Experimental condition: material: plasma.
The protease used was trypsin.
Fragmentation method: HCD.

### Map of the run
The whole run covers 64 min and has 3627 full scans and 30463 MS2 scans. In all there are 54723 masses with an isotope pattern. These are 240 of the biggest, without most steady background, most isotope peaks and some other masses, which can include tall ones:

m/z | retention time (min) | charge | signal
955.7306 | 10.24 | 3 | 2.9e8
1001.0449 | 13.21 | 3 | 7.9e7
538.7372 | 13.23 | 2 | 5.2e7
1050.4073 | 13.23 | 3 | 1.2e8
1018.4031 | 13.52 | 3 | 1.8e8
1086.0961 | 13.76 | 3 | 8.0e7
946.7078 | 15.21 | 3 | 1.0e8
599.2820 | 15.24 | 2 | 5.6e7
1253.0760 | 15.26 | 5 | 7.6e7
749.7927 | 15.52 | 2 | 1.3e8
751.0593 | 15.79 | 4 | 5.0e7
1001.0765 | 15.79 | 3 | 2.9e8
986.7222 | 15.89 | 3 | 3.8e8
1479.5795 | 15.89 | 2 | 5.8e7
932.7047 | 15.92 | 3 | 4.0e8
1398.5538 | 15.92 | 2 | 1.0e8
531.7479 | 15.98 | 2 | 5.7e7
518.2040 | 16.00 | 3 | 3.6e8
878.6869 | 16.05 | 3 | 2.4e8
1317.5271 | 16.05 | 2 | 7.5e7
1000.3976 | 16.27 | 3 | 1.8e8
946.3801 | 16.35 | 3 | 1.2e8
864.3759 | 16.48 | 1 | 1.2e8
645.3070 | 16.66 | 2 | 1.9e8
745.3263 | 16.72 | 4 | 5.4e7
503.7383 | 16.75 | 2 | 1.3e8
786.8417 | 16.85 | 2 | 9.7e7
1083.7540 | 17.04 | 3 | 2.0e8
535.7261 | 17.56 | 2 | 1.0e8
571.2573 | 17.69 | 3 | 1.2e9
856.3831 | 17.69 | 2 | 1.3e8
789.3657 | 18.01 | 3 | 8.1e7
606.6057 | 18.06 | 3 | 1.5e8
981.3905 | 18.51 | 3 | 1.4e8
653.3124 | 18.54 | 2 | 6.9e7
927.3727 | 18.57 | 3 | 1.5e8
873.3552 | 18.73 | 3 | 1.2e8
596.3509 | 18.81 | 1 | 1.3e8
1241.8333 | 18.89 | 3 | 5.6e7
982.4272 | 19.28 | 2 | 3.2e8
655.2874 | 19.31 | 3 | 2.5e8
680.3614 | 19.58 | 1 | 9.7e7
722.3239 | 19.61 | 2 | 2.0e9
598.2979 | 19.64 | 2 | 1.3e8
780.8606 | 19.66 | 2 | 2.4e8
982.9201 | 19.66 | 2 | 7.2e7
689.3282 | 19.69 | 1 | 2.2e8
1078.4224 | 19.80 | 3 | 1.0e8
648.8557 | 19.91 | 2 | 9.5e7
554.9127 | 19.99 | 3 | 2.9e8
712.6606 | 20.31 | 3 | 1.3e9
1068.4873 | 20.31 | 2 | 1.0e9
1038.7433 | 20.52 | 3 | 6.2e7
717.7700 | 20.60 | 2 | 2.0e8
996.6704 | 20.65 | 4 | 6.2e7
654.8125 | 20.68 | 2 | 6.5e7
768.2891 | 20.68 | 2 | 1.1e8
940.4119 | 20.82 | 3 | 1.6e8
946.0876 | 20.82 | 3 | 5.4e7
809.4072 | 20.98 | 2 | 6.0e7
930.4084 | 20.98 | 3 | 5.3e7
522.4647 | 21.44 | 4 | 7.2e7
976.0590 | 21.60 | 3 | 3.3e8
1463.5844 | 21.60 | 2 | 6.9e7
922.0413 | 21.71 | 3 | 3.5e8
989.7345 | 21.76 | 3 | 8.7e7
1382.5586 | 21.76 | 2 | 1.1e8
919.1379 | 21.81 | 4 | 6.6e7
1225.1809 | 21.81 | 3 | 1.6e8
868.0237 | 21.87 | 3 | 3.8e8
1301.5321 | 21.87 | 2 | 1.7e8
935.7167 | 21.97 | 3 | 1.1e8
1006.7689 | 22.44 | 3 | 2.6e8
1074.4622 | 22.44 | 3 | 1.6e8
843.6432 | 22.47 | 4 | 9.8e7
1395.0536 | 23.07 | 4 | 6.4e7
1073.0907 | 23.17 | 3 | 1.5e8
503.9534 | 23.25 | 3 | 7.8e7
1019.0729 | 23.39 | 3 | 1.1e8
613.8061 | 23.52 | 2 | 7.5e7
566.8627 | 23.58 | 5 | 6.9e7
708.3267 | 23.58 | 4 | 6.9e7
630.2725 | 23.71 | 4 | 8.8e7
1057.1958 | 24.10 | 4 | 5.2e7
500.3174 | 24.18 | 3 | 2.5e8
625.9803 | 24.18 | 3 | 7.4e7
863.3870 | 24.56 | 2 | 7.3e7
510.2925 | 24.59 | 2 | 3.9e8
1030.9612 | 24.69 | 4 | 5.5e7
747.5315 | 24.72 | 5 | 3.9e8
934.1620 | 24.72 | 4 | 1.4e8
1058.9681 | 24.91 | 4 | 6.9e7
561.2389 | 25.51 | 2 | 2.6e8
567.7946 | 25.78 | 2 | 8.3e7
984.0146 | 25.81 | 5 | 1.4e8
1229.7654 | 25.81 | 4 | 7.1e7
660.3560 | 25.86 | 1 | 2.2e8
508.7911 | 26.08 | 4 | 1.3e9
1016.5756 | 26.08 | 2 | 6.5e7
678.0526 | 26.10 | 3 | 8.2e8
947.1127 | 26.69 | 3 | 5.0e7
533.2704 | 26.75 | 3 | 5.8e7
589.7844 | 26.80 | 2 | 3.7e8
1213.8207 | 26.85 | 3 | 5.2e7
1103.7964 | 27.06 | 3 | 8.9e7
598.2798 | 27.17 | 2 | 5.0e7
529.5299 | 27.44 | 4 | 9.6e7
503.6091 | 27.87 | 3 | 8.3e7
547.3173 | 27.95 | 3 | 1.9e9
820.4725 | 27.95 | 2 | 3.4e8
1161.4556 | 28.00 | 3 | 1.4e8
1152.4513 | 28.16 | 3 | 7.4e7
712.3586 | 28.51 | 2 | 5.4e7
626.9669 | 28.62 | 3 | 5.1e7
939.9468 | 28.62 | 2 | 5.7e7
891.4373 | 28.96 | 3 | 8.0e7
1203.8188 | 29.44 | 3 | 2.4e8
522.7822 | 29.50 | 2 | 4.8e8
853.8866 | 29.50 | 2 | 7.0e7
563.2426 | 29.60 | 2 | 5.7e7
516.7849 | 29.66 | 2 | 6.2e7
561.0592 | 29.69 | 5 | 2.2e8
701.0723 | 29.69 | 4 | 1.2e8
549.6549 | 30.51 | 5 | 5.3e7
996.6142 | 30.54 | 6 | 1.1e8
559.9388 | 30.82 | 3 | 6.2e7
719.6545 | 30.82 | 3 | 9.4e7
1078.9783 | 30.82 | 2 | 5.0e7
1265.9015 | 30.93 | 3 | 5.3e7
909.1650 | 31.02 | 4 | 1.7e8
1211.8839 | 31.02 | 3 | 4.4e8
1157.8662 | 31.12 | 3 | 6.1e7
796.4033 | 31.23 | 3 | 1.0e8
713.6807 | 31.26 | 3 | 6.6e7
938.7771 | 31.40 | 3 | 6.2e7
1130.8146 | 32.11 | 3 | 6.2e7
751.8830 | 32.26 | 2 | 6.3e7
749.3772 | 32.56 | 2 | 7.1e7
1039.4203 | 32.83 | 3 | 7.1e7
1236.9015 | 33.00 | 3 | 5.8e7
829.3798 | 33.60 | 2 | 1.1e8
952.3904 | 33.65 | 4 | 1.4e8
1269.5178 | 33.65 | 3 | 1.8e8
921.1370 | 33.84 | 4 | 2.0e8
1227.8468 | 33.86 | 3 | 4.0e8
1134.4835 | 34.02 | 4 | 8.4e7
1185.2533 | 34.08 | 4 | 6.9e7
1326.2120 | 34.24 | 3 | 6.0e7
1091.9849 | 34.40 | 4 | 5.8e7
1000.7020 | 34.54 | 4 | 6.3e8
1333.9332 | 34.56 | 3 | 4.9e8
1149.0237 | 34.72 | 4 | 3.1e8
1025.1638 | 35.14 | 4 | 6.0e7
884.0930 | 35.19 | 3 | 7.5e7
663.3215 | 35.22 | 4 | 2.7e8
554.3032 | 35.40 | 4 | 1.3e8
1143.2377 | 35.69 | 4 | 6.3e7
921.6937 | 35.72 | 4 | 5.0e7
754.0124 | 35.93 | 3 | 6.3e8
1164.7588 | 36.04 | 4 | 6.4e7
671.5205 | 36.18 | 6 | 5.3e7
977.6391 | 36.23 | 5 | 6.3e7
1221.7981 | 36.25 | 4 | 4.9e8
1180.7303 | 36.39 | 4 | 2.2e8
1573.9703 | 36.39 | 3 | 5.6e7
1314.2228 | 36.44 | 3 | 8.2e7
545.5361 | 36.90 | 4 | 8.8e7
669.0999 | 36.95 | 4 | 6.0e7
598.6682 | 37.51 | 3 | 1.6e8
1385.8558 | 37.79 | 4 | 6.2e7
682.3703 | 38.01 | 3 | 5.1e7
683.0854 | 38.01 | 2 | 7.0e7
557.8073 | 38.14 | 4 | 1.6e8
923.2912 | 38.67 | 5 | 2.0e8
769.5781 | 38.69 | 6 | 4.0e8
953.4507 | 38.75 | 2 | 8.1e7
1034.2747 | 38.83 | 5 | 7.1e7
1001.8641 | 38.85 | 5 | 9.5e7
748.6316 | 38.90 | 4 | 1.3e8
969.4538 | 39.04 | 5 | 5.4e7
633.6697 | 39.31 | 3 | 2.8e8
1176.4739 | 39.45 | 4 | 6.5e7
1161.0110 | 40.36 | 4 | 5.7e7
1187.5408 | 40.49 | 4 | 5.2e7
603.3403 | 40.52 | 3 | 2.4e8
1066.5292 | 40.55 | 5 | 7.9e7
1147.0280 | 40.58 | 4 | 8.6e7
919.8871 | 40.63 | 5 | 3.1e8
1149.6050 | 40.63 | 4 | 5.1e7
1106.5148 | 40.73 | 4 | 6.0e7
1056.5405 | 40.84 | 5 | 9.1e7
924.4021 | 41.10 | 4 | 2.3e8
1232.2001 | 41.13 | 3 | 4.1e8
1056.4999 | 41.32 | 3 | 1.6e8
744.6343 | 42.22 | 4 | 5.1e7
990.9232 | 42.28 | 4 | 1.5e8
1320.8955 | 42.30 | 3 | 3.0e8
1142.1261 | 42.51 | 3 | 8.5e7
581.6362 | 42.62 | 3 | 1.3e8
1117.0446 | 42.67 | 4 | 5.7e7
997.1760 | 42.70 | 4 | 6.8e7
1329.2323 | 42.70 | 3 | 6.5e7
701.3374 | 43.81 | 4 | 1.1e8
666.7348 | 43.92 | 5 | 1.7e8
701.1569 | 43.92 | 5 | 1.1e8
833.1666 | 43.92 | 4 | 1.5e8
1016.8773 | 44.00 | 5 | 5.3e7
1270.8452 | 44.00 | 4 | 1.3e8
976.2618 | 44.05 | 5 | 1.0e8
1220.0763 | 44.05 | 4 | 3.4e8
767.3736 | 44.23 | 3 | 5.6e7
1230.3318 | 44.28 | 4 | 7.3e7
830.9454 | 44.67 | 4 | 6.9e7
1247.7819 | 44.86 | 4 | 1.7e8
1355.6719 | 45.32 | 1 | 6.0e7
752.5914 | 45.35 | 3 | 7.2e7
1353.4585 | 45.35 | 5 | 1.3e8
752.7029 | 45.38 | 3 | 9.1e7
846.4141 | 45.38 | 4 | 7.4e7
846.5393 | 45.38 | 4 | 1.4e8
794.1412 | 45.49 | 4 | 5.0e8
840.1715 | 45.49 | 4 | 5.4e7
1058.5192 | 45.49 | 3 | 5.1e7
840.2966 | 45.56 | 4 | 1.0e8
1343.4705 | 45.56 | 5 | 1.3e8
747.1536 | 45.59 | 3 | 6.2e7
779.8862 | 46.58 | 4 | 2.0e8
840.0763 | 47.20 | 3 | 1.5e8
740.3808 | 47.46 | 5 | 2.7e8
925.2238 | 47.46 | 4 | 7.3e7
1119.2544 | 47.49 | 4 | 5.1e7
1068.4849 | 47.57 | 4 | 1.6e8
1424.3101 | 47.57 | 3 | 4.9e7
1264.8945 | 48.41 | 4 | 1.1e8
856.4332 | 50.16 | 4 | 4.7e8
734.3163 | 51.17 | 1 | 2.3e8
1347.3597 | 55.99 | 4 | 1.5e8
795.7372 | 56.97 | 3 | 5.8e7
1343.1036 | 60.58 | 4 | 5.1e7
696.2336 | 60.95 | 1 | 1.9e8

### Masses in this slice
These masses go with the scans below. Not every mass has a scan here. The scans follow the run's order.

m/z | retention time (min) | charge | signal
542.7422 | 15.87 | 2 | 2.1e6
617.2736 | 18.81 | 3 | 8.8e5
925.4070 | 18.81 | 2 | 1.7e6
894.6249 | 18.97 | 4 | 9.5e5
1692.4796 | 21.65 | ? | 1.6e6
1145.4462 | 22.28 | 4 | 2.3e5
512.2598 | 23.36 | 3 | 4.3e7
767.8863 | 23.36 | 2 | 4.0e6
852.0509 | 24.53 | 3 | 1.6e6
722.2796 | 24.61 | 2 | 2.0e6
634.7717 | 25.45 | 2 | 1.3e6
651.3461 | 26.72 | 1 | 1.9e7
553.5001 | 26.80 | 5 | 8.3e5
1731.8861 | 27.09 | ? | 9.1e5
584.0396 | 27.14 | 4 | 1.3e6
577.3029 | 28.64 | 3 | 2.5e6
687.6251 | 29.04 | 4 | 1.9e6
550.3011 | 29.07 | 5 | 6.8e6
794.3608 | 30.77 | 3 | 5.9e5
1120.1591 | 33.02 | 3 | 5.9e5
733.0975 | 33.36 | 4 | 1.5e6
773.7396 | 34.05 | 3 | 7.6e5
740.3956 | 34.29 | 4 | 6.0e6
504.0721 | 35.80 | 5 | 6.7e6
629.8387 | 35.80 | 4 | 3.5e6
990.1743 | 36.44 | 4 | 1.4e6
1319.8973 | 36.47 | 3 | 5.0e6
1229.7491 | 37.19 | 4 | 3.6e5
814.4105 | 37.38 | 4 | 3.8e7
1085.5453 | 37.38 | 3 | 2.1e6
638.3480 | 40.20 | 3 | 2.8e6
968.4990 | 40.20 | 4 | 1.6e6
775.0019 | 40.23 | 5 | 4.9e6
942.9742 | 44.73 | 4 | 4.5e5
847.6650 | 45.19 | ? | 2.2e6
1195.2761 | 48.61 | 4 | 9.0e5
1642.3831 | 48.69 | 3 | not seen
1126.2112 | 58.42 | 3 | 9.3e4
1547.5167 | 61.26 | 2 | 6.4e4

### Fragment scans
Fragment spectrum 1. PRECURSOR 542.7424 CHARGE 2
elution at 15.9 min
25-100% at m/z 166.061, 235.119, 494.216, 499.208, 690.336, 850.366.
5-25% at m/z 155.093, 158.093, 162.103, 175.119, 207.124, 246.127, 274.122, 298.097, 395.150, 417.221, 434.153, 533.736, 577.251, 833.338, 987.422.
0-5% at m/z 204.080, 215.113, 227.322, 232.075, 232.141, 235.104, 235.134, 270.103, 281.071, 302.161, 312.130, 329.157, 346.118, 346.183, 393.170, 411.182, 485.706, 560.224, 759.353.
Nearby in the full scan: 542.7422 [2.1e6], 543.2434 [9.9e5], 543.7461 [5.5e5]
Candidate: PHC(+57.02)IC(+57.02)ANGR (prob. 0.99)
Ions assigned:
158.09 y1-NH3
175.12 y1
204.08 int(C(+57.02)A-CO)
207.12 a2
215.11 y2-NH3
232.08 int(C(+57.02)A)
232.14 y2
235.12 b2
246.13 int(C(+57.02)I-CO)
270.10 int(HC(+57.02)-CO)
274.12 int(C(+57.02)I)
298.10 int(HC(+57.02))
329.16 y3-NH3
346.12 int(C(+57.02)AN)
346.18 y3
395.15 b3
411.18 int(HC(+57.02)I)
417.22 y4
434.15 int(C(+57.02)IC(+57.02))
485.71 y8-NH3++
494.22 y8++
533.74 precursor-H2O++
560.22 y5-NH3
577.25 y5
690.34 y6
833.34 y7-NH3
850.37 y7
987.42 y8

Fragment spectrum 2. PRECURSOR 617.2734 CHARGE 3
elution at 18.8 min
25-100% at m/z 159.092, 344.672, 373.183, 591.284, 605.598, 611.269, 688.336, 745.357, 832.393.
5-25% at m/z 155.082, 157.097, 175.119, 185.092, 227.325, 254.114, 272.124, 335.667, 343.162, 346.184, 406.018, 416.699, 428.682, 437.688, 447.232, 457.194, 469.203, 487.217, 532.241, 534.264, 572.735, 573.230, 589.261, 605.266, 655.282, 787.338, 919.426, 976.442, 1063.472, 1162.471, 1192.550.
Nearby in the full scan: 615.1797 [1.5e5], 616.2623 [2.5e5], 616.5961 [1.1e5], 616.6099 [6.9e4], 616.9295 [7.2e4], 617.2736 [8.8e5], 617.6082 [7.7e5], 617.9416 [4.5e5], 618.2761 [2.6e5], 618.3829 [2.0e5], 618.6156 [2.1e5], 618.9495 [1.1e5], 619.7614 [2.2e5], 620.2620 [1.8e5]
Candidate: PSSAGSWNSGSSGPGSTGNR (prob. 0.99)
Ions assigned:
155.08 int(GP)
157.10 a2
159.09 imm W
175.12 y1
185.09 b2
254.11 b3-H2O
272.12 b3
335.67 y7-H2O++
343.16 b4
344.67 y7++
346.18 y3
373.18 y8++
416.70 y9++
447.23 y4
469.20 b6-H2O
487.22 b6
532.24 y12++
534.26 y5
589.26 y13++
591.28 y6
611.27 precursor-H2O+++
655.28 b7-H2O
688.34 y7
745.36 y8
787.34 b8
832.39 y9
919.43 y10
976.44 y11
1063.47 y12
1162.47 b13

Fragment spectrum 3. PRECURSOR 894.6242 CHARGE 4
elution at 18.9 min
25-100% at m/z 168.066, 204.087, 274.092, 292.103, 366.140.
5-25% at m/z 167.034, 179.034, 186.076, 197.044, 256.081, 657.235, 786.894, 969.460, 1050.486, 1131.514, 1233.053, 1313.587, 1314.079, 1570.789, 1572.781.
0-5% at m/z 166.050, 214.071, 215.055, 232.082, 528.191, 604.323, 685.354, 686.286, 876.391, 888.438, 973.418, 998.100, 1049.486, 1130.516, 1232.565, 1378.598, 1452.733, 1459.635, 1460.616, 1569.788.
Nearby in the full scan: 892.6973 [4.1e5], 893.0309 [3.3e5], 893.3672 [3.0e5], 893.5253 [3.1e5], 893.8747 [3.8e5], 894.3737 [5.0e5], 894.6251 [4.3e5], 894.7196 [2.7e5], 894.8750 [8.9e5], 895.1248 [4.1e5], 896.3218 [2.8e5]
Candidate: unidentified

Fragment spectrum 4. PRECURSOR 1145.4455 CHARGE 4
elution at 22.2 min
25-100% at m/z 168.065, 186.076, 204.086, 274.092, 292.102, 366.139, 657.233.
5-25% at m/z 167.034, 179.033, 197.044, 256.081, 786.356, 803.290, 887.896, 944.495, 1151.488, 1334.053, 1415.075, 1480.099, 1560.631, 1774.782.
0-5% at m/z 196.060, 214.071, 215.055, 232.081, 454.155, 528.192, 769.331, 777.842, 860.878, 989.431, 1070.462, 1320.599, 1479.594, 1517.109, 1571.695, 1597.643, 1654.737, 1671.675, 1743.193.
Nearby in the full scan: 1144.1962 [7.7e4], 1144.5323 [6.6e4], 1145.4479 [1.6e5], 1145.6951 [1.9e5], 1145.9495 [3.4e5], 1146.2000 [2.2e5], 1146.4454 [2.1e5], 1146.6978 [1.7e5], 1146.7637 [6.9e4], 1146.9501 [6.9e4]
Candidate: not identified

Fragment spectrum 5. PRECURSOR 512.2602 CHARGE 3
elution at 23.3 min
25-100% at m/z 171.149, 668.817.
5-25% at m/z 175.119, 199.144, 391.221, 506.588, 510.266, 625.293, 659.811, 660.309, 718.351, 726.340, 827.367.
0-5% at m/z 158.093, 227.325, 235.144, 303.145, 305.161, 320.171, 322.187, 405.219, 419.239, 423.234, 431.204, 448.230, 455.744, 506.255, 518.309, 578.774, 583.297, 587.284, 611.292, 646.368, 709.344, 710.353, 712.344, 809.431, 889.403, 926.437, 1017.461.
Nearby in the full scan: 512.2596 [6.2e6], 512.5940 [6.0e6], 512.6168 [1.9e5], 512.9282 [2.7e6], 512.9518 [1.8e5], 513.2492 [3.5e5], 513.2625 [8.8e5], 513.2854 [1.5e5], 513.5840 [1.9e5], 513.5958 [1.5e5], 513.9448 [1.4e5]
Candidate: VVYRQYTDSTFR (prob. 0.99)
Ions assigned:
158.09 y1-NH3
171.15 a2
175.12 y1
199.14 b2
305.16 y2-NH3
320.17 int(YR)
322.19 y2
405.22 b6++
419.24 int(VYR)
423.23 y3
448.23 int(YRQ)
455.74 b7++
506.26 precursor-H2O+++
506.59 precursor-NH3+++
510.27 y4
518.31 b4
578.77 y9-NH3++
587.28 y9++
611.29 int(YRQY)
625.29 y5
646.37 b5
659.81 y10-H2O++
660.31 y10-NH3++
668.82 y10++
709.34 y11-H2O++
718.35 y11++
726.34 y6
809.43 b6
889.40 y7
1017.46 y8

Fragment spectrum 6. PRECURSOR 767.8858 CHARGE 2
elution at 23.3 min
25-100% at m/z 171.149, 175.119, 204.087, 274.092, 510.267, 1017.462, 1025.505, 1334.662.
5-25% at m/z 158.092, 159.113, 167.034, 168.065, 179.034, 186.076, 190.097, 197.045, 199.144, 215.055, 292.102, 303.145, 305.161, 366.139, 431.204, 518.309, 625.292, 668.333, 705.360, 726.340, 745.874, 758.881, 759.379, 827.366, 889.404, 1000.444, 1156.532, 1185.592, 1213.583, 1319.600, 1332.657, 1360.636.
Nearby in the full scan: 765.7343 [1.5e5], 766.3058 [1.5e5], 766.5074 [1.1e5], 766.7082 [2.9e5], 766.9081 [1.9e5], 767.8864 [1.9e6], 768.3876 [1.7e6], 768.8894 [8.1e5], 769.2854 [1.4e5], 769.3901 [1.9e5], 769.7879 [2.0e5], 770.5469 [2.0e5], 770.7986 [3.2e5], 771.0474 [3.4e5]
Same neutral mass as scan 5, at another charge and at about the same time. Recurring here: that scan's b2, b4, y1, y4, y5, y6, y7 and y8.
Candidate: VVYRQYTDSTFR (prob. 0.99)
Ions assigned:
158.09 y1-NH3
171.15 a2
175.12 y1
199.14 b2
305.16 y2-NH3
510.27 y4
518.31 b4
625.29 y5
726.34 y6
758.88 precursor-H2O++
759.38 precursor-NH3++
889.40 y7
1000.44 y8-NH3
1017.46 y8
1025.51 b8
1156.53 y9-NH3
1185.59 a10
1213.58 b10
1319.60 y10-NH3

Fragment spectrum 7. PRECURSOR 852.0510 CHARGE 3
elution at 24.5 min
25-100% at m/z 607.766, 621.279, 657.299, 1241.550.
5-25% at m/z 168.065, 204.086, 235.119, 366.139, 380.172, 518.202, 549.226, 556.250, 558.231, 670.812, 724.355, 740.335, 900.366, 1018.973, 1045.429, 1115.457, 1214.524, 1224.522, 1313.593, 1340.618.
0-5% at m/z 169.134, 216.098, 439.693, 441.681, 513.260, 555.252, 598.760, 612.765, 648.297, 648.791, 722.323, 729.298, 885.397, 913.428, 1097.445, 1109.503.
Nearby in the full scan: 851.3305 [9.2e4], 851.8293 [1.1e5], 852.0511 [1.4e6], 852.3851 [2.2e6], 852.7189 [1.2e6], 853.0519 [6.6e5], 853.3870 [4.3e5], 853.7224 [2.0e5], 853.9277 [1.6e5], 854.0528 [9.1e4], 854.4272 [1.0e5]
Candidate: HPYTGPSC(+57.02)SQVVPVC(+57.02)RPNPC(+57.02)QN (prob. 0.99)
Ions assigned:
216.10 int(SQ)
235.12 b2
380.17 b3-H2O
441.68 b8-H2O++
513.26 int(PVC(+57.02)R)
518.20 y4
549.23 b10-H2O++
556.25 b5
558.23 b10++
598.76 b11-H2O++
607.77 b11++
612.77 y10-NH3++
621.28 y10++
648.30 b12-H2O++
648.79 b12-NH3++
657.30 b12++
670.81 y11++
722.32 b7-H2O
724.36 int(PVC(+57.02)RPN)
729.30 y6
740.34 b7
885.40 y7
900.37 b8
913.43 b16++
1018.97 b18++
1045.43 y8
1097.45 b10-H2O
1115.46 b10
1214.52 b11
1224.52 y10-NH3
1241.55 y10
1313.59 b12
1340.62 y11

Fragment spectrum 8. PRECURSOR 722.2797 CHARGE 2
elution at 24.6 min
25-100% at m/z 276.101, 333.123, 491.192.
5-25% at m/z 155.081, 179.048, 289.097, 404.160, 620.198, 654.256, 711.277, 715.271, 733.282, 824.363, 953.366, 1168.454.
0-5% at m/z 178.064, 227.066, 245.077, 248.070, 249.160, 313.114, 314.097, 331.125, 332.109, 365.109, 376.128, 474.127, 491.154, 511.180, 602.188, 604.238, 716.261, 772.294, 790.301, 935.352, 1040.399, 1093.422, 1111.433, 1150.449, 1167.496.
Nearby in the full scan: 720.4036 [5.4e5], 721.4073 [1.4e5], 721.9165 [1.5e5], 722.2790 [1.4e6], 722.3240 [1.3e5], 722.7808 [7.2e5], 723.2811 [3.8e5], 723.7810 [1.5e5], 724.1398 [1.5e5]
Candidate: EDSC(+57.02)QLGYSAGPC(+57.02) (prob. 0.99)
Ions assigned:
155.08 int(GP)
179.05 y1
227.07 b2-H2O
245.08 b2
248.07 int(SC(+57.02))
276.10 y2
289.10 int(C(+57.02)Q)
314.10 b3-H2O
332.11 b3
333.12 y3
376.13 int(SC(+57.02)Q)
404.16 y4
474.13 b4-H2O
491.15 int(DSC(+57.02)Q)
491.19 y5
602.19 b5-H2O
620.20 b5
654.26 y6
711.28 y7
715.27 b6-H2O
716.26 b6-NH3
733.28 b6
772.29 b7-H2O
790.30 b7
824.36 y8
935.35 b8-H2O
953.37 b8
1040.40 b9
1093.42 b10-H2O
1111.43 b10
1150.45 b11-H2O
1168.45 b11

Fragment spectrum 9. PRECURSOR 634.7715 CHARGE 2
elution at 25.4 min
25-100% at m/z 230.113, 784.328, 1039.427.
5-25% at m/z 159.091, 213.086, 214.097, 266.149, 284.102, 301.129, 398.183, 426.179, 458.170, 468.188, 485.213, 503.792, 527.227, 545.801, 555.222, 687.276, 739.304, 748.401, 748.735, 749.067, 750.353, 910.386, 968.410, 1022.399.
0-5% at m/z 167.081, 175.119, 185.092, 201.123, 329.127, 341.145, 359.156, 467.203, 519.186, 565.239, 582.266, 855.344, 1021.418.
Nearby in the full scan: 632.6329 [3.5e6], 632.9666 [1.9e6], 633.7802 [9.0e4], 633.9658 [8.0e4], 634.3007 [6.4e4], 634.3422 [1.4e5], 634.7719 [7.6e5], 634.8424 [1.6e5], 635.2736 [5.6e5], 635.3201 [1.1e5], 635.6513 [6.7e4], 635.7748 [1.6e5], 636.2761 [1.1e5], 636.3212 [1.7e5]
Candidate: WNPSPPAC(+57.02)EPN (prob. 0.99)
Ions assigned:
159.09 imm W
167.08 int(PS-H2O)
185.09 int(PS)
213.09 y2-NH3
230.11 y2
266.15 int(PPA)
284.10 b2-NH3
301.13 b2
329.13 int(PAC(+57.02))
341.15 y3-H2O
359.16 y3
398.18 b3
426.18 int(PPAC(+57.02))
458.17 int(PAC(+57.02)E)
467.20 b4-H2O
468.19 b4-NH3
485.21 b4
519.19 y4
555.22 int(PPAC(+57.02)E)
565.24 b5-NH3
582.27 b5
687.28 y6
750.35 b7
784.33 y7
910.39 b8
968.41 y9
1021.42 b9-H2O
1022.40 b9-NH3
1039.43 b9

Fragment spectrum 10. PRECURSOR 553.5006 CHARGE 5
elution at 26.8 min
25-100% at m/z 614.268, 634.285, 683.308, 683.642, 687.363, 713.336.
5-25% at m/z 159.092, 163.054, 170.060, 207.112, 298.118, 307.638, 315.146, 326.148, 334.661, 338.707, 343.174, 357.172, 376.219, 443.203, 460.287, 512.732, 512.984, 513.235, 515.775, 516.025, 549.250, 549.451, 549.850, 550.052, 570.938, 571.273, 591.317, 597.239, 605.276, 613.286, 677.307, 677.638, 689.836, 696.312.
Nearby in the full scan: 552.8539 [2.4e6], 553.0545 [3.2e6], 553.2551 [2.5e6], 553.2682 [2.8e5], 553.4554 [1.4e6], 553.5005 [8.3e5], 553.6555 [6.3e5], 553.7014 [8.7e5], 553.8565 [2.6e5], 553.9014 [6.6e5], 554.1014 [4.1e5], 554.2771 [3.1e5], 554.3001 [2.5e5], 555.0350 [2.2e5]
Candidate: TTM(+15.99)KIIPFNRLTIGEGQQHHLGGAK (prob. 0.60)
Ions assigned:
591.32 b5
687.36 y19+++

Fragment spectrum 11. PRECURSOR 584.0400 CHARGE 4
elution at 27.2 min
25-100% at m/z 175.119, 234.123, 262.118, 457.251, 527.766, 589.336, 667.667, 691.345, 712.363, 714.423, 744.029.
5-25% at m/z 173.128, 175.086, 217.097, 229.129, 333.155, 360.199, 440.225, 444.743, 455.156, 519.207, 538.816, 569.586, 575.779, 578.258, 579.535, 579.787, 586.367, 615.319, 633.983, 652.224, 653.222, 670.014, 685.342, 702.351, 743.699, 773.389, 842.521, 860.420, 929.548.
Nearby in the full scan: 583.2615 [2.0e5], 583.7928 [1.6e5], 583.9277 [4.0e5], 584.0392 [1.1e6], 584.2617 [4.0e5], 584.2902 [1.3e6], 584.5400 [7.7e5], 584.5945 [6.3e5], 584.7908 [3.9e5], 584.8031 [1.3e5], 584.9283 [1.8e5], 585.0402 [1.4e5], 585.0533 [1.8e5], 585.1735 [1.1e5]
Candidate: NFATSNKM(+15.99)DMTFSKQNALLR (prob. 0.80); NFATSNKMDM(+15.99)TFSKQNALLR (prob. 0.20)
Ions assigned for the first candidate:
175.12 y1
234.12 a2
262.12 b2
333.16 b3
538.82 y9++
579.54 precursor-H2O++++
579.79 precursor-NH3++++
586.37 y5
589.34 y10++
633.98 y16+++
667.67 y17+++
691.35 y18+++
712.36 y12++
714.42 y6
842.52 y7
929.55 y8

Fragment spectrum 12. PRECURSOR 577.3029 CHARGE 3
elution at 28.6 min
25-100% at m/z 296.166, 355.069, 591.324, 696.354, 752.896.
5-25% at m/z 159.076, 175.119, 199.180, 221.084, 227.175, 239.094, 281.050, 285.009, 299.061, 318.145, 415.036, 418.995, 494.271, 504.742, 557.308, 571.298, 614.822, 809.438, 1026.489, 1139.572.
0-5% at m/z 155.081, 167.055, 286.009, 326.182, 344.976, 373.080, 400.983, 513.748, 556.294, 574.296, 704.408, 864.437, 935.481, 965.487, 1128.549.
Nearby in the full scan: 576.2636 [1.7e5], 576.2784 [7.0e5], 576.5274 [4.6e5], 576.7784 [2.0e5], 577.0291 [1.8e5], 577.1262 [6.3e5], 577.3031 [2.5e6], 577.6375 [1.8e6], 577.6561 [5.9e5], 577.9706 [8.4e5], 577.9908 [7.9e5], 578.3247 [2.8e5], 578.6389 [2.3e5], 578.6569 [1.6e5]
Candidate: TGTTLKYTC(+57.02)LPGYVR (prob. 0.99)
Ions assigned:
159.08 b2
175.12 y1
296.17 y5++
318.15 int(PGY)
494.27 y4
504.74 b9-H2O++
513.75 b9++
571.30 precursor-H2O+++
574.30 y5-NH3
591.32 y5
704.41 y6
864.44 y7
965.49 y8
1026.49 b9
1128.55 y9
1139.57 b10

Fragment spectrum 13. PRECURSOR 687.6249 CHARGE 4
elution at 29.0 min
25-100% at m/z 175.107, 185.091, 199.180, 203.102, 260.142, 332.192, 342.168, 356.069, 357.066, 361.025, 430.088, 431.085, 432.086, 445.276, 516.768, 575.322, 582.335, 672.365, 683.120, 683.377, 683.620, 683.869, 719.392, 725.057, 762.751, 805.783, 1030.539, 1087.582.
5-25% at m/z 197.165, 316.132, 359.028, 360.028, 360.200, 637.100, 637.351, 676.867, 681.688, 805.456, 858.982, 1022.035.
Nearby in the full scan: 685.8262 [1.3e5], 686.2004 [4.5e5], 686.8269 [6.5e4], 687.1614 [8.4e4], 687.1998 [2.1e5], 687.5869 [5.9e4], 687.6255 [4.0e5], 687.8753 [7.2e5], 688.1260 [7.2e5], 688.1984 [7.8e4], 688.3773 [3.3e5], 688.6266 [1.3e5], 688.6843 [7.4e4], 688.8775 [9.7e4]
Candidate: TTMKIIPFNRLTIGEGQQHHLGGAK (prob. 0.90)
Ions assigned:
175.11 a2
185.09 b2-H2O
203.10 b2
260.14 int(MK)
316.13 b3-H2O
332.19 y4
360.20 y7++
445.28 y5
516.77 y10++
575.32 b5
582.34 y6
637.10 y23++++
637.35 y23++++ iso1
683.12 precursor-H2O++++
683.38 precursor-H2O++++ iso1
719.39 y7
725.06 y20+++
762.75 y21+++
805.46 y22+++
805.78 y22+++ iso1
1022.04 y19-NH3++
1030.54 y19++

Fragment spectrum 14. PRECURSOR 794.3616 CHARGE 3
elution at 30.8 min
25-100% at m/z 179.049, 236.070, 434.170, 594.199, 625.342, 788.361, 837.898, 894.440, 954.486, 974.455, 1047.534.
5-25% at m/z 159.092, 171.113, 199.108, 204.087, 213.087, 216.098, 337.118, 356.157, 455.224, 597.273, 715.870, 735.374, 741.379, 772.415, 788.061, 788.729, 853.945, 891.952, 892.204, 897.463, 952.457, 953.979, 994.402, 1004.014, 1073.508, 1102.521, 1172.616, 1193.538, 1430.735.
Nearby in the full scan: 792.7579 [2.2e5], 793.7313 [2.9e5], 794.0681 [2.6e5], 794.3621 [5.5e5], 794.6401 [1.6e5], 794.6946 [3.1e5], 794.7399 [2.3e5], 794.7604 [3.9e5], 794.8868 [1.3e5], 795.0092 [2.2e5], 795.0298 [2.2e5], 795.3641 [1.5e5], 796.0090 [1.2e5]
Candidate: KAPDAGGC(+57.02)LHADPDLGVLC(+57.02)PTGC(+57.02) (prob. 0.90)
Ions assigned:
171.11 int(LG)
179.05 y1
199.11 int(PT)
213.09 int(PD)
236.07 y2
337.12 y3
434.17 y4
594.20 y5
597.27 b12++
788.36 b16++
837.90 b17++
894.44 b18++
974.46 b19++
1073.51 b21++
1193.54 b12

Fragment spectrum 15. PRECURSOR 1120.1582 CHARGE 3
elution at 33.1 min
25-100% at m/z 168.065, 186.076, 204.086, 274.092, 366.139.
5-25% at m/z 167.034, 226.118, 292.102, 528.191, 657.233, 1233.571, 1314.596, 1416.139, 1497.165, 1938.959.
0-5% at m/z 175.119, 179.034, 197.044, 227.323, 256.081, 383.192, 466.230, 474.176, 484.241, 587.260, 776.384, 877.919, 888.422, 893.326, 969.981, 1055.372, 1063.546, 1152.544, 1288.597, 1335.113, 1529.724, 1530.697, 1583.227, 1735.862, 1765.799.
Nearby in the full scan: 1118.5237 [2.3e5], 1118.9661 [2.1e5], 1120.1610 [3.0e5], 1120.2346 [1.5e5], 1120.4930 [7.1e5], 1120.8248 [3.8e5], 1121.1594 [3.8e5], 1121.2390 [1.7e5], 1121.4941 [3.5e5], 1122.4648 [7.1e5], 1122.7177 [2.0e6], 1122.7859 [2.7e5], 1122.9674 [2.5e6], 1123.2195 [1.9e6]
Candidate: ALPQPQNVTSLLGC(+57.02)TH carrying about 1623 Da of N-glycan of unsettled composition (prob. 0.90)
Ions assigned:
168.07 oxonium HexNAc-2H2O
186.08 oxonium HexNAc-H2O
204.09 oxonium HexNAc
226.12 int(PQ)
366.14 oxonium HexHexNAc
474.18 y4
528.19 oxonium Hex2HexNAc
587.26 y5
776.38 y14++
888.42 y8
969.98 Y1++
1152.54 Y3++
1233.57 Y4++
1314.60 Y5++
1735.86 Y0
1938.96 Y1

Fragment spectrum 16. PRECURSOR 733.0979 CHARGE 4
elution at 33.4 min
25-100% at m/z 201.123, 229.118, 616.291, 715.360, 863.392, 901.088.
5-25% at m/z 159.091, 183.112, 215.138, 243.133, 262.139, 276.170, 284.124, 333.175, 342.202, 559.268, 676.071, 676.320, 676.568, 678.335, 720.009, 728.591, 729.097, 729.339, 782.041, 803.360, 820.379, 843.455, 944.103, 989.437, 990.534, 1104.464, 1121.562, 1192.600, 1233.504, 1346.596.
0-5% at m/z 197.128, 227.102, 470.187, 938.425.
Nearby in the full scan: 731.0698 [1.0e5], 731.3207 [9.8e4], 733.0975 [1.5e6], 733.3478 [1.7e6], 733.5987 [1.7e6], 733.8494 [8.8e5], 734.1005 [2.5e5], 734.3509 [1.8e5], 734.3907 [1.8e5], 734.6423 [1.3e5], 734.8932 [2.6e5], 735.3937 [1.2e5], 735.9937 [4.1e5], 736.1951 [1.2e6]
Candidate: VELEDWNGRTSTADYAMFKVGPEADK (prob. 0.99)
Ions assigned:
159.09 imm W
201.12 a2
215.14 int(EL-CO)
227.10 int(PE)
229.12 b2
243.13 int(EL)
262.14 y2
276.17 int(FK)
284.12 int(GPE)
333.18 y3
342.20 b3
559.27 y5
616.29 y6
676.07 y24++++
676.32 y24++++ iso1
676.57 y24++++ iso2
678.34 y12++
715.36 y7
720.01 y20+++
728.59 precursor-H2O++++
782.04 y21+++
820.38 y22+++
843.46 y8
863.39 y23+++
901.09 y24+++
944.10 y25+++
1121.56 y10
1192.60 y11

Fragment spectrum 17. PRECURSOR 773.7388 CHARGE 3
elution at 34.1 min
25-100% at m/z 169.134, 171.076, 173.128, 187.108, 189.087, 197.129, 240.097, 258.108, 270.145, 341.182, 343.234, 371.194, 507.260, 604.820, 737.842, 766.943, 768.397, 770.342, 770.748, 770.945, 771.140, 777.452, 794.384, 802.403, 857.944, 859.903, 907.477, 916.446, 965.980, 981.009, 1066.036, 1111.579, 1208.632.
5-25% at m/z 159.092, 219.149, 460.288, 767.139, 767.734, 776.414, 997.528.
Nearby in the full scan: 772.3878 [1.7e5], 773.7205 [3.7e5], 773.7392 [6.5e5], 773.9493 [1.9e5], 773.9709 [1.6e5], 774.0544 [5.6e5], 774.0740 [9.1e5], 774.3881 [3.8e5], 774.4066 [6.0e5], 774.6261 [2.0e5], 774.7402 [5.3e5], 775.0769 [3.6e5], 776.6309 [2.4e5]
Candidate: VSTAFVYTKNPNGYSFSIPVK (prob. 0.99)
Ions assigned:
169.13 int(PV-CO)
171.08 int(ST-H2O)
187.11 b2
189.09 int(ST)
197.13 int(PV)
270.15 b3-H2O
341.18 b4-H2O
343.23 y3
507.26 int(YTKN)
604.82 b11++
767.73 precursor-H2O+++
768.40 b7
776.41 y14++
777.45 y7
857.94 y15++
907.48 y16++
981.01 y17++
997.53 b9
1111.58 b10
1208.63 b11

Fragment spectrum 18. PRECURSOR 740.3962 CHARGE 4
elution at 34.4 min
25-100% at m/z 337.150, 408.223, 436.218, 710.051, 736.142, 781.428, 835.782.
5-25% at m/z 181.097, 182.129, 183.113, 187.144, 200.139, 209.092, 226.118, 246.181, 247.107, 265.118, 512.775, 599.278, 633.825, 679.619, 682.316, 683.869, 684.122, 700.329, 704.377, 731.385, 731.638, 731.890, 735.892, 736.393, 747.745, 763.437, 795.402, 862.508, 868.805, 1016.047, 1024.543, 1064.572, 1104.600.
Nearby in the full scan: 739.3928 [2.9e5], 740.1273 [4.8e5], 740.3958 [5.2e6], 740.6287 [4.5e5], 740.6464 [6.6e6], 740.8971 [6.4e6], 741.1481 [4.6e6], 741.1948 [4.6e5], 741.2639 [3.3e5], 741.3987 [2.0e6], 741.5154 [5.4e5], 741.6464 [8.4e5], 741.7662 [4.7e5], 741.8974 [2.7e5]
Candidate: EPQVYTLPPSRDELTKNQVSLTCLVK (prob. 0.90)
Ions assigned:
209.09 b2-H2O
226.12 int(PQ)
246.18 y2
247.11 int(YT-H2O)
265.12 int(YT)
337.15 b3-H2O
436.22 b4-H2O
599.28 b5-H2O
682.32 int(PPSRDE)
683.87 y24++++
684.12 y24++++ iso1
700.33 b6-H2O
710.05 y19+++
735.89 precursor-H2O++++
736.14 precursor-NH3++++
736.39 precursor-NH3++++ iso1
747.75 y20+++
763.44 y7
781.43 y21+++
835.78 y22+++
862.51 y8
868.81 y23+++
1016.05 y18++
1064.57 y19++
1104.60 y10

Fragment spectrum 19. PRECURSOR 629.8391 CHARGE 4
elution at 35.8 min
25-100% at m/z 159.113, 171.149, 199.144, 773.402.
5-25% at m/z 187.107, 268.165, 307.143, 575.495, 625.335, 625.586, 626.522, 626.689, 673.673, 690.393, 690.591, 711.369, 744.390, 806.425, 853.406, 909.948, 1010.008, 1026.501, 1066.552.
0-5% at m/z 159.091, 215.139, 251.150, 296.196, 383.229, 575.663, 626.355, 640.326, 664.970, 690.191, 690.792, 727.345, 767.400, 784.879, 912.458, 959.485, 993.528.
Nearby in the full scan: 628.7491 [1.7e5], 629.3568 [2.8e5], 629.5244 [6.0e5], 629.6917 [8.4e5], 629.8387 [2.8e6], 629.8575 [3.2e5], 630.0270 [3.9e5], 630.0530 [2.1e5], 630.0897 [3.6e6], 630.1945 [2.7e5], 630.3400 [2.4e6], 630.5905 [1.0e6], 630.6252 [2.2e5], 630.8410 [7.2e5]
Candidate: VVSVLTVLHQDWLNGKEYKC(+57.02)K (prob. 0.99)
Ions assigned:
159.09 imm W
159.11 int(VS-CO)
171.15 a2
187.11 int(VS)
199.14 b2
215.14 int(LT)
251.15 int(LH)
268.17 b3-H2O
307.14 y2
625.34 precursor-H2O++++
625.59 precursor-NH3++++
673.67 y16+++
711.37 y17+++
727.35 y5
744.39 y18+++
773.40 y19+++
784.88 y12++
806.43 y20+++
853.41 y13++
909.95 y14++
912.46 y7
959.49 y15++
1010.01 y16++
1026.50 y8
1066.55 y17++

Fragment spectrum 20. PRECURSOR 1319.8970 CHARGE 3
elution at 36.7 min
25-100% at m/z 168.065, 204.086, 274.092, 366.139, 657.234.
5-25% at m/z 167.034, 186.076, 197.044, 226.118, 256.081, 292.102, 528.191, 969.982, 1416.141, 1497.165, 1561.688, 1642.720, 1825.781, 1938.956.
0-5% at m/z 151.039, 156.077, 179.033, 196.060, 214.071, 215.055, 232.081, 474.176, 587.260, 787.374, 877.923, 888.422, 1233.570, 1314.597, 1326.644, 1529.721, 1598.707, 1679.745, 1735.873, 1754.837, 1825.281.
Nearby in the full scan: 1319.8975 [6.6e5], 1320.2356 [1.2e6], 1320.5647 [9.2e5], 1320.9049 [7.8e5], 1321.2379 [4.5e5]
Candidate: ALPQPQNVTSLLGC(+57.02)TH with an N-glycan of about 2222 Da, composition not settled (prob. 0.90)
Ions assigned:
156.08 y1
168.07 oxonium HexNAc-2H2O
186.08 oxonium HexNAc-H2O
204.09 oxonium HexNAc
226.12 int(PQ)
274.09 oxonium NeuAc-H2O
292.10 oxonium NeuAc
366.14 oxonium HexHexNAc
474.18 y4
528.19 oxonium Hex2HexNAc
587.26 y5
657.23 oxonium HexHexNAcNeuAc
787.37 y7
888.42 y8
969.98 Y1++
1233.57 Y4++
1314.60 Y5++
1326.64 y12
1735.87 Y0
1938.96 Y1

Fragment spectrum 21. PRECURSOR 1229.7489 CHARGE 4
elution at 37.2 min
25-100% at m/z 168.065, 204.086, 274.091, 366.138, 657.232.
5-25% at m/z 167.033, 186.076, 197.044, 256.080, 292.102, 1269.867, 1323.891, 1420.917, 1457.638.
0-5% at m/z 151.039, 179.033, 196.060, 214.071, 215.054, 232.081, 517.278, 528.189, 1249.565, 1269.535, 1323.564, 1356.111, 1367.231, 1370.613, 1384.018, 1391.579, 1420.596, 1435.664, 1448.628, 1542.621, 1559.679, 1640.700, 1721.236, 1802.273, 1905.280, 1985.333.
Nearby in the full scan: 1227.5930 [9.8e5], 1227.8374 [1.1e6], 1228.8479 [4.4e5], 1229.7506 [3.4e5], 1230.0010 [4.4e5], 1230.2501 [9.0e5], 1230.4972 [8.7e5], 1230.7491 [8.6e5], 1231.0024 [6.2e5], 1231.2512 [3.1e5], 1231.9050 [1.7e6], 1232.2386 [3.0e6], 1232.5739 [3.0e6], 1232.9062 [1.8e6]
Candidate: no confident match

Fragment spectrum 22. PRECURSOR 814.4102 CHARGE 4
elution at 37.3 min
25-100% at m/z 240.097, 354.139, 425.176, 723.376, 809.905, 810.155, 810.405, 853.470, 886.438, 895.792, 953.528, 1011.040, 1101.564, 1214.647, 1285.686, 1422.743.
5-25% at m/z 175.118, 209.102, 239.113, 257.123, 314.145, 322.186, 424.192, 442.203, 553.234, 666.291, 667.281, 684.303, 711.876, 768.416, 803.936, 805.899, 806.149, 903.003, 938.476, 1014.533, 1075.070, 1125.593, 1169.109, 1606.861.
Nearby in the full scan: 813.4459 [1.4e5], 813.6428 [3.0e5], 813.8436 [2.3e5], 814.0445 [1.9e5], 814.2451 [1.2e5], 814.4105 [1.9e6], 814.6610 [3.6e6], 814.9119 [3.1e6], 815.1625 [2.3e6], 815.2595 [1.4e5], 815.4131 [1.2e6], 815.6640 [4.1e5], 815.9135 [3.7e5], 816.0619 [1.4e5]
Candidate: QQNAQGGFSSTQDTVVALHALSKYGAATFTR (prob. 0.99)
Ions assigned:
175.12 y1
209.10 int(HA)
239.11 b2-H2O
240.10 b2-NH3
257.12 b2
314.15 int(QNA)
322.19 int(ALH)
354.14 b3-NH3
424.19 b4-H2O
425.18 b4-NH3
442.20 b4
553.23 b5-NH3
666.29 b7-H2O
667.28 b7-NH3
684.30 b7
711.88 y13++
723.38 y7
768.42 y14++
803.94 y15++
809.91 precursor-H2O++++
810.16 precursor-NH3++++
810.41 precursor-NH3++++ iso1
853.47 y16++
886.44 y8
895.79 y26+++
903.00 y17++
938.48 y27+++
953.53 y18++
1011.04 y19++
1014.53 y9
1075.07 y20++
1101.56 y10
1125.59 y21++
1169.11 y22++
1214.65 y11
1285.69 y12
1422.74 y13
1606.86 y15

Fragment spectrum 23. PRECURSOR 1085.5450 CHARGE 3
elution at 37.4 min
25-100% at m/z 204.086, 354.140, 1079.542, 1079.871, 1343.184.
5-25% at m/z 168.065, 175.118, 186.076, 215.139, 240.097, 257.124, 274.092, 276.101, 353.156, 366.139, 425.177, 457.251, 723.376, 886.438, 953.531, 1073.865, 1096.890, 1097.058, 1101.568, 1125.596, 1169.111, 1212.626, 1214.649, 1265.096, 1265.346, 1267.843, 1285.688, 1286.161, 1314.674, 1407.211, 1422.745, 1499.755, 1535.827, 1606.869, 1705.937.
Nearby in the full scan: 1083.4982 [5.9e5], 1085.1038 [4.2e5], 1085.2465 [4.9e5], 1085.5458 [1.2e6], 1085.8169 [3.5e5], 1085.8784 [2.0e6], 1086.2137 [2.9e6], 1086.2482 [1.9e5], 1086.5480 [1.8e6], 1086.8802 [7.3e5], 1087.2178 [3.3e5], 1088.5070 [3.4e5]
Same neutral mass as scan 22, in a different charge state and at about the same time. Recurring here: scan 22's y10, y11, y12, y13, y15, y18++, y21++ and y22++.
Candidate: QQNAQGGFSSTQDTVVALHALSKYGAATFTR (prob. 0.99)
Ions assigned:
175.12 y1
240.10 b2-NH3
257.12 b2
353.16 b3-H2O
354.14 b3-NH3
425.18 b4-NH3
723.38 y7
886.44 y8
953.53 y18++
1079.54 precursor-H2O+++
1079.87 precursor-NH3+++
1101.57 y10
1125.60 y21++
1169.11 y22++
1212.63 y23++
1214.65 y11
1285.69 y12
1286.16 y24++
1314.67 y25++
1343.18 y26++
1407.21 y27++
1422.75 y13
1499.76 y29++
1535.83 y14
1606.87 y15
1705.94 y16

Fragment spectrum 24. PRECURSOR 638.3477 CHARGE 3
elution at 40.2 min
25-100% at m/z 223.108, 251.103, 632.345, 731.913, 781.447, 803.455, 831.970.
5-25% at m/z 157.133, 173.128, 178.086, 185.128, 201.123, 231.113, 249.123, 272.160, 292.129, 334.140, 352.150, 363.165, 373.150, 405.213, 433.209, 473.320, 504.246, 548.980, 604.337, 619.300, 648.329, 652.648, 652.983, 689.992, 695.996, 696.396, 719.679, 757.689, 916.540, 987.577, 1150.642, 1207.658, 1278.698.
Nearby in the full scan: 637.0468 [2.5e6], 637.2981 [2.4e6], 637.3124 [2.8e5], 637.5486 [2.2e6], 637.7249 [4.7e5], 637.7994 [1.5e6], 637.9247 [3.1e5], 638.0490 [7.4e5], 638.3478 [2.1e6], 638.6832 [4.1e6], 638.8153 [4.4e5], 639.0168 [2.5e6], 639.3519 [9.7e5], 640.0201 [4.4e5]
Candidate: SYTVAIAGYALAQMGRLK (prob. 0.99)
Ions assigned:
157.13 int(AI-CO)
173.13 int(TV-CO)
185.13 int(AI)
201.12 int(TV)
223.11 a2
251.10 b2
272.16 int(TVA)
292.13 int(AGY)
334.14 b3-H2O
352.15 b3
363.17 int(AGYA)
405.21 int(IAGY)
433.21 b4-H2O
473.32 y4
504.25 b5-H2O
604.34 y11++
632.35 precursor-H2O+++
696.40 y13++
731.91 y14++
781.45 y15++
803.46 y7
831.97 y16++
916.54 y8
987.58 y9
1150.64 y10
1207.66 y11
1278.70 y12

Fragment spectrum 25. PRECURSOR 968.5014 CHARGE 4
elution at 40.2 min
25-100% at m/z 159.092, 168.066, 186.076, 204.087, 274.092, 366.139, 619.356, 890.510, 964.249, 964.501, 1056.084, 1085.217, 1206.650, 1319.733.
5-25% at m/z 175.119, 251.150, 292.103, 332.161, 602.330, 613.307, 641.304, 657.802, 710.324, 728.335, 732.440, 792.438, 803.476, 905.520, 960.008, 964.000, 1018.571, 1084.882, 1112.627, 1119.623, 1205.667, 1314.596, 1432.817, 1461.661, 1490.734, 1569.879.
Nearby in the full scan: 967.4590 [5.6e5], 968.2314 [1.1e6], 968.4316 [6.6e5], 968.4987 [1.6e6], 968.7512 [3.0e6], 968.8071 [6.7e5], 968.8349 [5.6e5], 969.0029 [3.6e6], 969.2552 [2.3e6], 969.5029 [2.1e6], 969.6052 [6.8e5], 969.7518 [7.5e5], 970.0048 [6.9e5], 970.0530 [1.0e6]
Candidate: EGFGHLSPTGTTEFWLGNEKIHLISTQSAIPYALR (prob. 0.99)
Ions assigned:
159.09 imm W
175.12 y1
251.15 int(HL)
332.16 int(PYA)
602.33 y5-NH3
613.31 a6
619.36 y5
641.30 b6
657.80 b13++
710.32 b7-H2O
728.34 b7
732.44 y6
803.48 y7
890.51 y8
964.00 precursor-H2O++++
964.25 precursor-NH3++++
964.50 precursor-NH3++++ iso1
1018.57 y9
1056.08 y19++
1084.88 b30+++
1085.22 b30+++ iso1
1112.63 y20++
1119.62 y10
1205.67 y21++
1206.65 y11
1314.60 b13
1319.73 y12
1432.82 y13
1461.66 b14
1569.88 y14

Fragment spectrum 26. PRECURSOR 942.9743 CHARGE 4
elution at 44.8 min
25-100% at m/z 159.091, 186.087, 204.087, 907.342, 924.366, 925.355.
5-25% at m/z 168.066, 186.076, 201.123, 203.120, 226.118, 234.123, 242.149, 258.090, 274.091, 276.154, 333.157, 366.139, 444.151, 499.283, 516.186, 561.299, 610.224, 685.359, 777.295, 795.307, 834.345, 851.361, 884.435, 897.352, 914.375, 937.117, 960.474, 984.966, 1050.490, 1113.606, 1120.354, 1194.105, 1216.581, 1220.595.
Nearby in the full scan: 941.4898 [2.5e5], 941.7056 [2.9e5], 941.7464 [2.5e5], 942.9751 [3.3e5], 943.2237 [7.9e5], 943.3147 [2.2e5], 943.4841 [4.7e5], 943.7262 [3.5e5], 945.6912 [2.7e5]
Candidate: SLGFC(+57.02)DTTNKGLFQVVSGGMVLQLQQGDQVWVEK (prob. 0.90)
Ions assigned:
159.09 imm W
201.12 b2
276.15 y2
561.30 y4
884.44 b16++
960.47 y8
984.97 b19++
1050.49 b20++
1216.58 y10
1220.60 b23++

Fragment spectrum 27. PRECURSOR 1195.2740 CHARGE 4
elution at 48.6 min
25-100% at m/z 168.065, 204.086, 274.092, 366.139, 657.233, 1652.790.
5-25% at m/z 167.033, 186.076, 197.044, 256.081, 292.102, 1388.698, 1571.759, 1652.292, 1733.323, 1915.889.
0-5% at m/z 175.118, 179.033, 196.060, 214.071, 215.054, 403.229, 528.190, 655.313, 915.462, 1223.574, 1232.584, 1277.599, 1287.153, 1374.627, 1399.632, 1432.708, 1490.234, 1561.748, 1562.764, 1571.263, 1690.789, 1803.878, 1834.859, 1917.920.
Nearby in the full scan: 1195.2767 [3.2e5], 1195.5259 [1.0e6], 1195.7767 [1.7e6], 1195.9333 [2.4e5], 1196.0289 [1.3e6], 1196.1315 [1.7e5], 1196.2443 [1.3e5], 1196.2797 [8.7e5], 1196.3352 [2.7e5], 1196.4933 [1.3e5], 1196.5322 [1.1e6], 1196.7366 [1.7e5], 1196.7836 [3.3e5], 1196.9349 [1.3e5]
Candidate: VTQN(+2204.77)LTLIEESLTSEFIHDIDR (prob. 0.90)
Ions assigned:
168.07 oxonium HexNAc-2H2O
175.12 y1
186.08 oxonium HexNAc-H2O
204.09 oxonium HexNAc
274.09 oxonium NeuAc-H2O
292.10 oxonium NeuAc
366.14 oxonium HexHexNAc
403.23 y3
528.19 oxonium Hex2HexNAc
655.31 y5
657.23 oxonium HexHexNAcNeuAc
915.46 y7
1232.58 y10
1287.15 Y0++
1388.70 Y1++
1432.71 y12
1490.23 Y2++
1561.75 y13
1562.76 y13 iso1
1571.26 Y3++
1571.76 Y3++ iso1
1652.29 Y4++
1652.79 Y4++ iso1
1690.79 y14
1733.32 Y5++
1803.88 y15

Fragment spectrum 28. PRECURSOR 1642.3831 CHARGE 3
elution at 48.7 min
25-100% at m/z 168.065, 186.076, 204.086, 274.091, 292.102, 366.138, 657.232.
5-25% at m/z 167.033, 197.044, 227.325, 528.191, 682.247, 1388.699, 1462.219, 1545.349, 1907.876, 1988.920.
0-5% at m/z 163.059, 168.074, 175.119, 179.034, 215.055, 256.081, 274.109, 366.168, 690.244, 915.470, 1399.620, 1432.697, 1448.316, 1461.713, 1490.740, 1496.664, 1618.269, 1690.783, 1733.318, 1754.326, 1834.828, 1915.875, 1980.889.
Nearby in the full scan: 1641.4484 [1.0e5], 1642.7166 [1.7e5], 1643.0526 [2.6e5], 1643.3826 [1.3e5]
Candidate: no reliable match

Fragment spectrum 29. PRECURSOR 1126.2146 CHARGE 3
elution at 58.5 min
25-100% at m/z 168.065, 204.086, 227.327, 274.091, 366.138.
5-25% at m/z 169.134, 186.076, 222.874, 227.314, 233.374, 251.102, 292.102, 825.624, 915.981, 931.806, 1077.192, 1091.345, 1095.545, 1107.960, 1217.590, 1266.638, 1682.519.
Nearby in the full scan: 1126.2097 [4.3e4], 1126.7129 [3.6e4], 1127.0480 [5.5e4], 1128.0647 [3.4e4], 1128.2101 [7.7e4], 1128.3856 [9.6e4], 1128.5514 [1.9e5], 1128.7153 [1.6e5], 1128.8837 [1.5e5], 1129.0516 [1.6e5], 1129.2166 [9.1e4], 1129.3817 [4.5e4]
Candidate: no confident match

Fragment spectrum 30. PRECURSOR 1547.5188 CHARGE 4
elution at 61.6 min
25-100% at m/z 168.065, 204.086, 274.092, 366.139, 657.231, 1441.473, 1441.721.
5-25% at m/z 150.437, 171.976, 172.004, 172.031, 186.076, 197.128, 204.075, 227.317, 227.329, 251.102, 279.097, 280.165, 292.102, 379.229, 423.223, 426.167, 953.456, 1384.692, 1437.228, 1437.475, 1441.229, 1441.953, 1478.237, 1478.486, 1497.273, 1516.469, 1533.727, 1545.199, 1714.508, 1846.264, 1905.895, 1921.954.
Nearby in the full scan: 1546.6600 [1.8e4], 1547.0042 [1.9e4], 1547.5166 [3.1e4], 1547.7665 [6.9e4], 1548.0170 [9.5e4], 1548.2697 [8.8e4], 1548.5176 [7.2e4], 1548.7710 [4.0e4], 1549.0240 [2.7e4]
Candidate: not identified

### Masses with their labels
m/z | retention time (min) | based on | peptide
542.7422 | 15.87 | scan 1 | PHC(+57.02)IC(+57.02)ANGR
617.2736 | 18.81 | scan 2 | PSSAGSWNSGSSGPGSTGNR
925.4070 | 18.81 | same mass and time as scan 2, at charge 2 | PSSAGSWNSGSSGPGSTGNR
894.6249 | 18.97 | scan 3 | unassigned
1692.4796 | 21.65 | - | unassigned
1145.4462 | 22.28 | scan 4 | unassigned
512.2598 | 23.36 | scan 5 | VVYRQYTDSTFR
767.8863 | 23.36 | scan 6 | VVYRQYTDSTFR
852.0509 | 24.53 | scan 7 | HPYTGPSC(+57.02)SQVVPVC(+57.02)RPNPC(+57.02)QN
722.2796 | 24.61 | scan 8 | EDSC(+57.02)QLGYSAGPC(+57.02)
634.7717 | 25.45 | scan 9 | WNPSPPAC(+57.02)EPN
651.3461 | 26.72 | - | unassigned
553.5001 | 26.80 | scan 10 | TTM(+15.99)KIIPFNRLTIGEGQQHHLGGAK (uncertain)
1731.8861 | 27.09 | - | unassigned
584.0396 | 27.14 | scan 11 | NFATSNKM(+15.99)DMTFSKQNALLR (site uncertain)
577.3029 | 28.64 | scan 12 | TGTTLKYTC(+57.02)LPGYVR
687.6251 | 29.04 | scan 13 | TTMKIIPFNRLTIGEGQQHHLGGAK
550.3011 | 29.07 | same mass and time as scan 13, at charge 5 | TTMKIIPFNRLTIGEGQQHHLGGAK
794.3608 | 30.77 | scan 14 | KAPDAGGC(+57.02)LHADPDLGVLC(+57.02)PTGC(+57.02)
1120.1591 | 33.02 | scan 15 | ALPQPQNVTSLLGC(+57.02)TH, glycosylated (about 1623 Da of glycan, composition uncertain)
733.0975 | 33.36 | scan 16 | VELEDWNGRTSTADYAMFKVGPEADK
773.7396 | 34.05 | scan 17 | VSTAFVYTKNPNGYSFSIPVK
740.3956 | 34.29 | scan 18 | EPQVYTLPPSRDELTKNQVSLTCLVK
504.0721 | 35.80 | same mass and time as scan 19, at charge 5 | VVSVLTVLHQDWLNGKEYKC(+57.02)K
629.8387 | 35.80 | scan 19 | VVSVLTVLHQDWLNGKEYKC(+57.02)K
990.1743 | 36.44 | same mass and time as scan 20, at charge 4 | ALPQPQNVTSLLGC(+57.02)TH plus an N-glycan near 2222 Da; its composition is open
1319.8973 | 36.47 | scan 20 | ALPQPQNVTSLLGC(+57.02)TH plus an N-glycan near 2222 Da; its composition is open
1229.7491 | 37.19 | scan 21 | unassigned
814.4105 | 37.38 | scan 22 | QQNAQGGFSSTQDTVVALHALSKYGAATFTR
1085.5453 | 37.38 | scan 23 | QQNAQGGFSSTQDTVVALHALSKYGAATFTR
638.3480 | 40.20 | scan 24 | SYTVAIAGYALAQMGRLK
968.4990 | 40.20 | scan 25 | EGFGHLSPTGTTEFWLGNEKIHLISTQSAIPYALR
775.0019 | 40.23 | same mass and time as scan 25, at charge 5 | EGFGHLSPTGTTEFWLGNEKIHLISTQSAIPYALR
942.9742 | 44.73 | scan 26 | SLGFC(+57.02)DTTNKGLFQVVSGGMVLQLQQGDQVWVEK
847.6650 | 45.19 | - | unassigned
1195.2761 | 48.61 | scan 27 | VTQN(+2204.77)LTLIEESLTSEFIHDIDR
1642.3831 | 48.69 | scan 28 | unassigned
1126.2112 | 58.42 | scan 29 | unassigned
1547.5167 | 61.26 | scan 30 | unassigned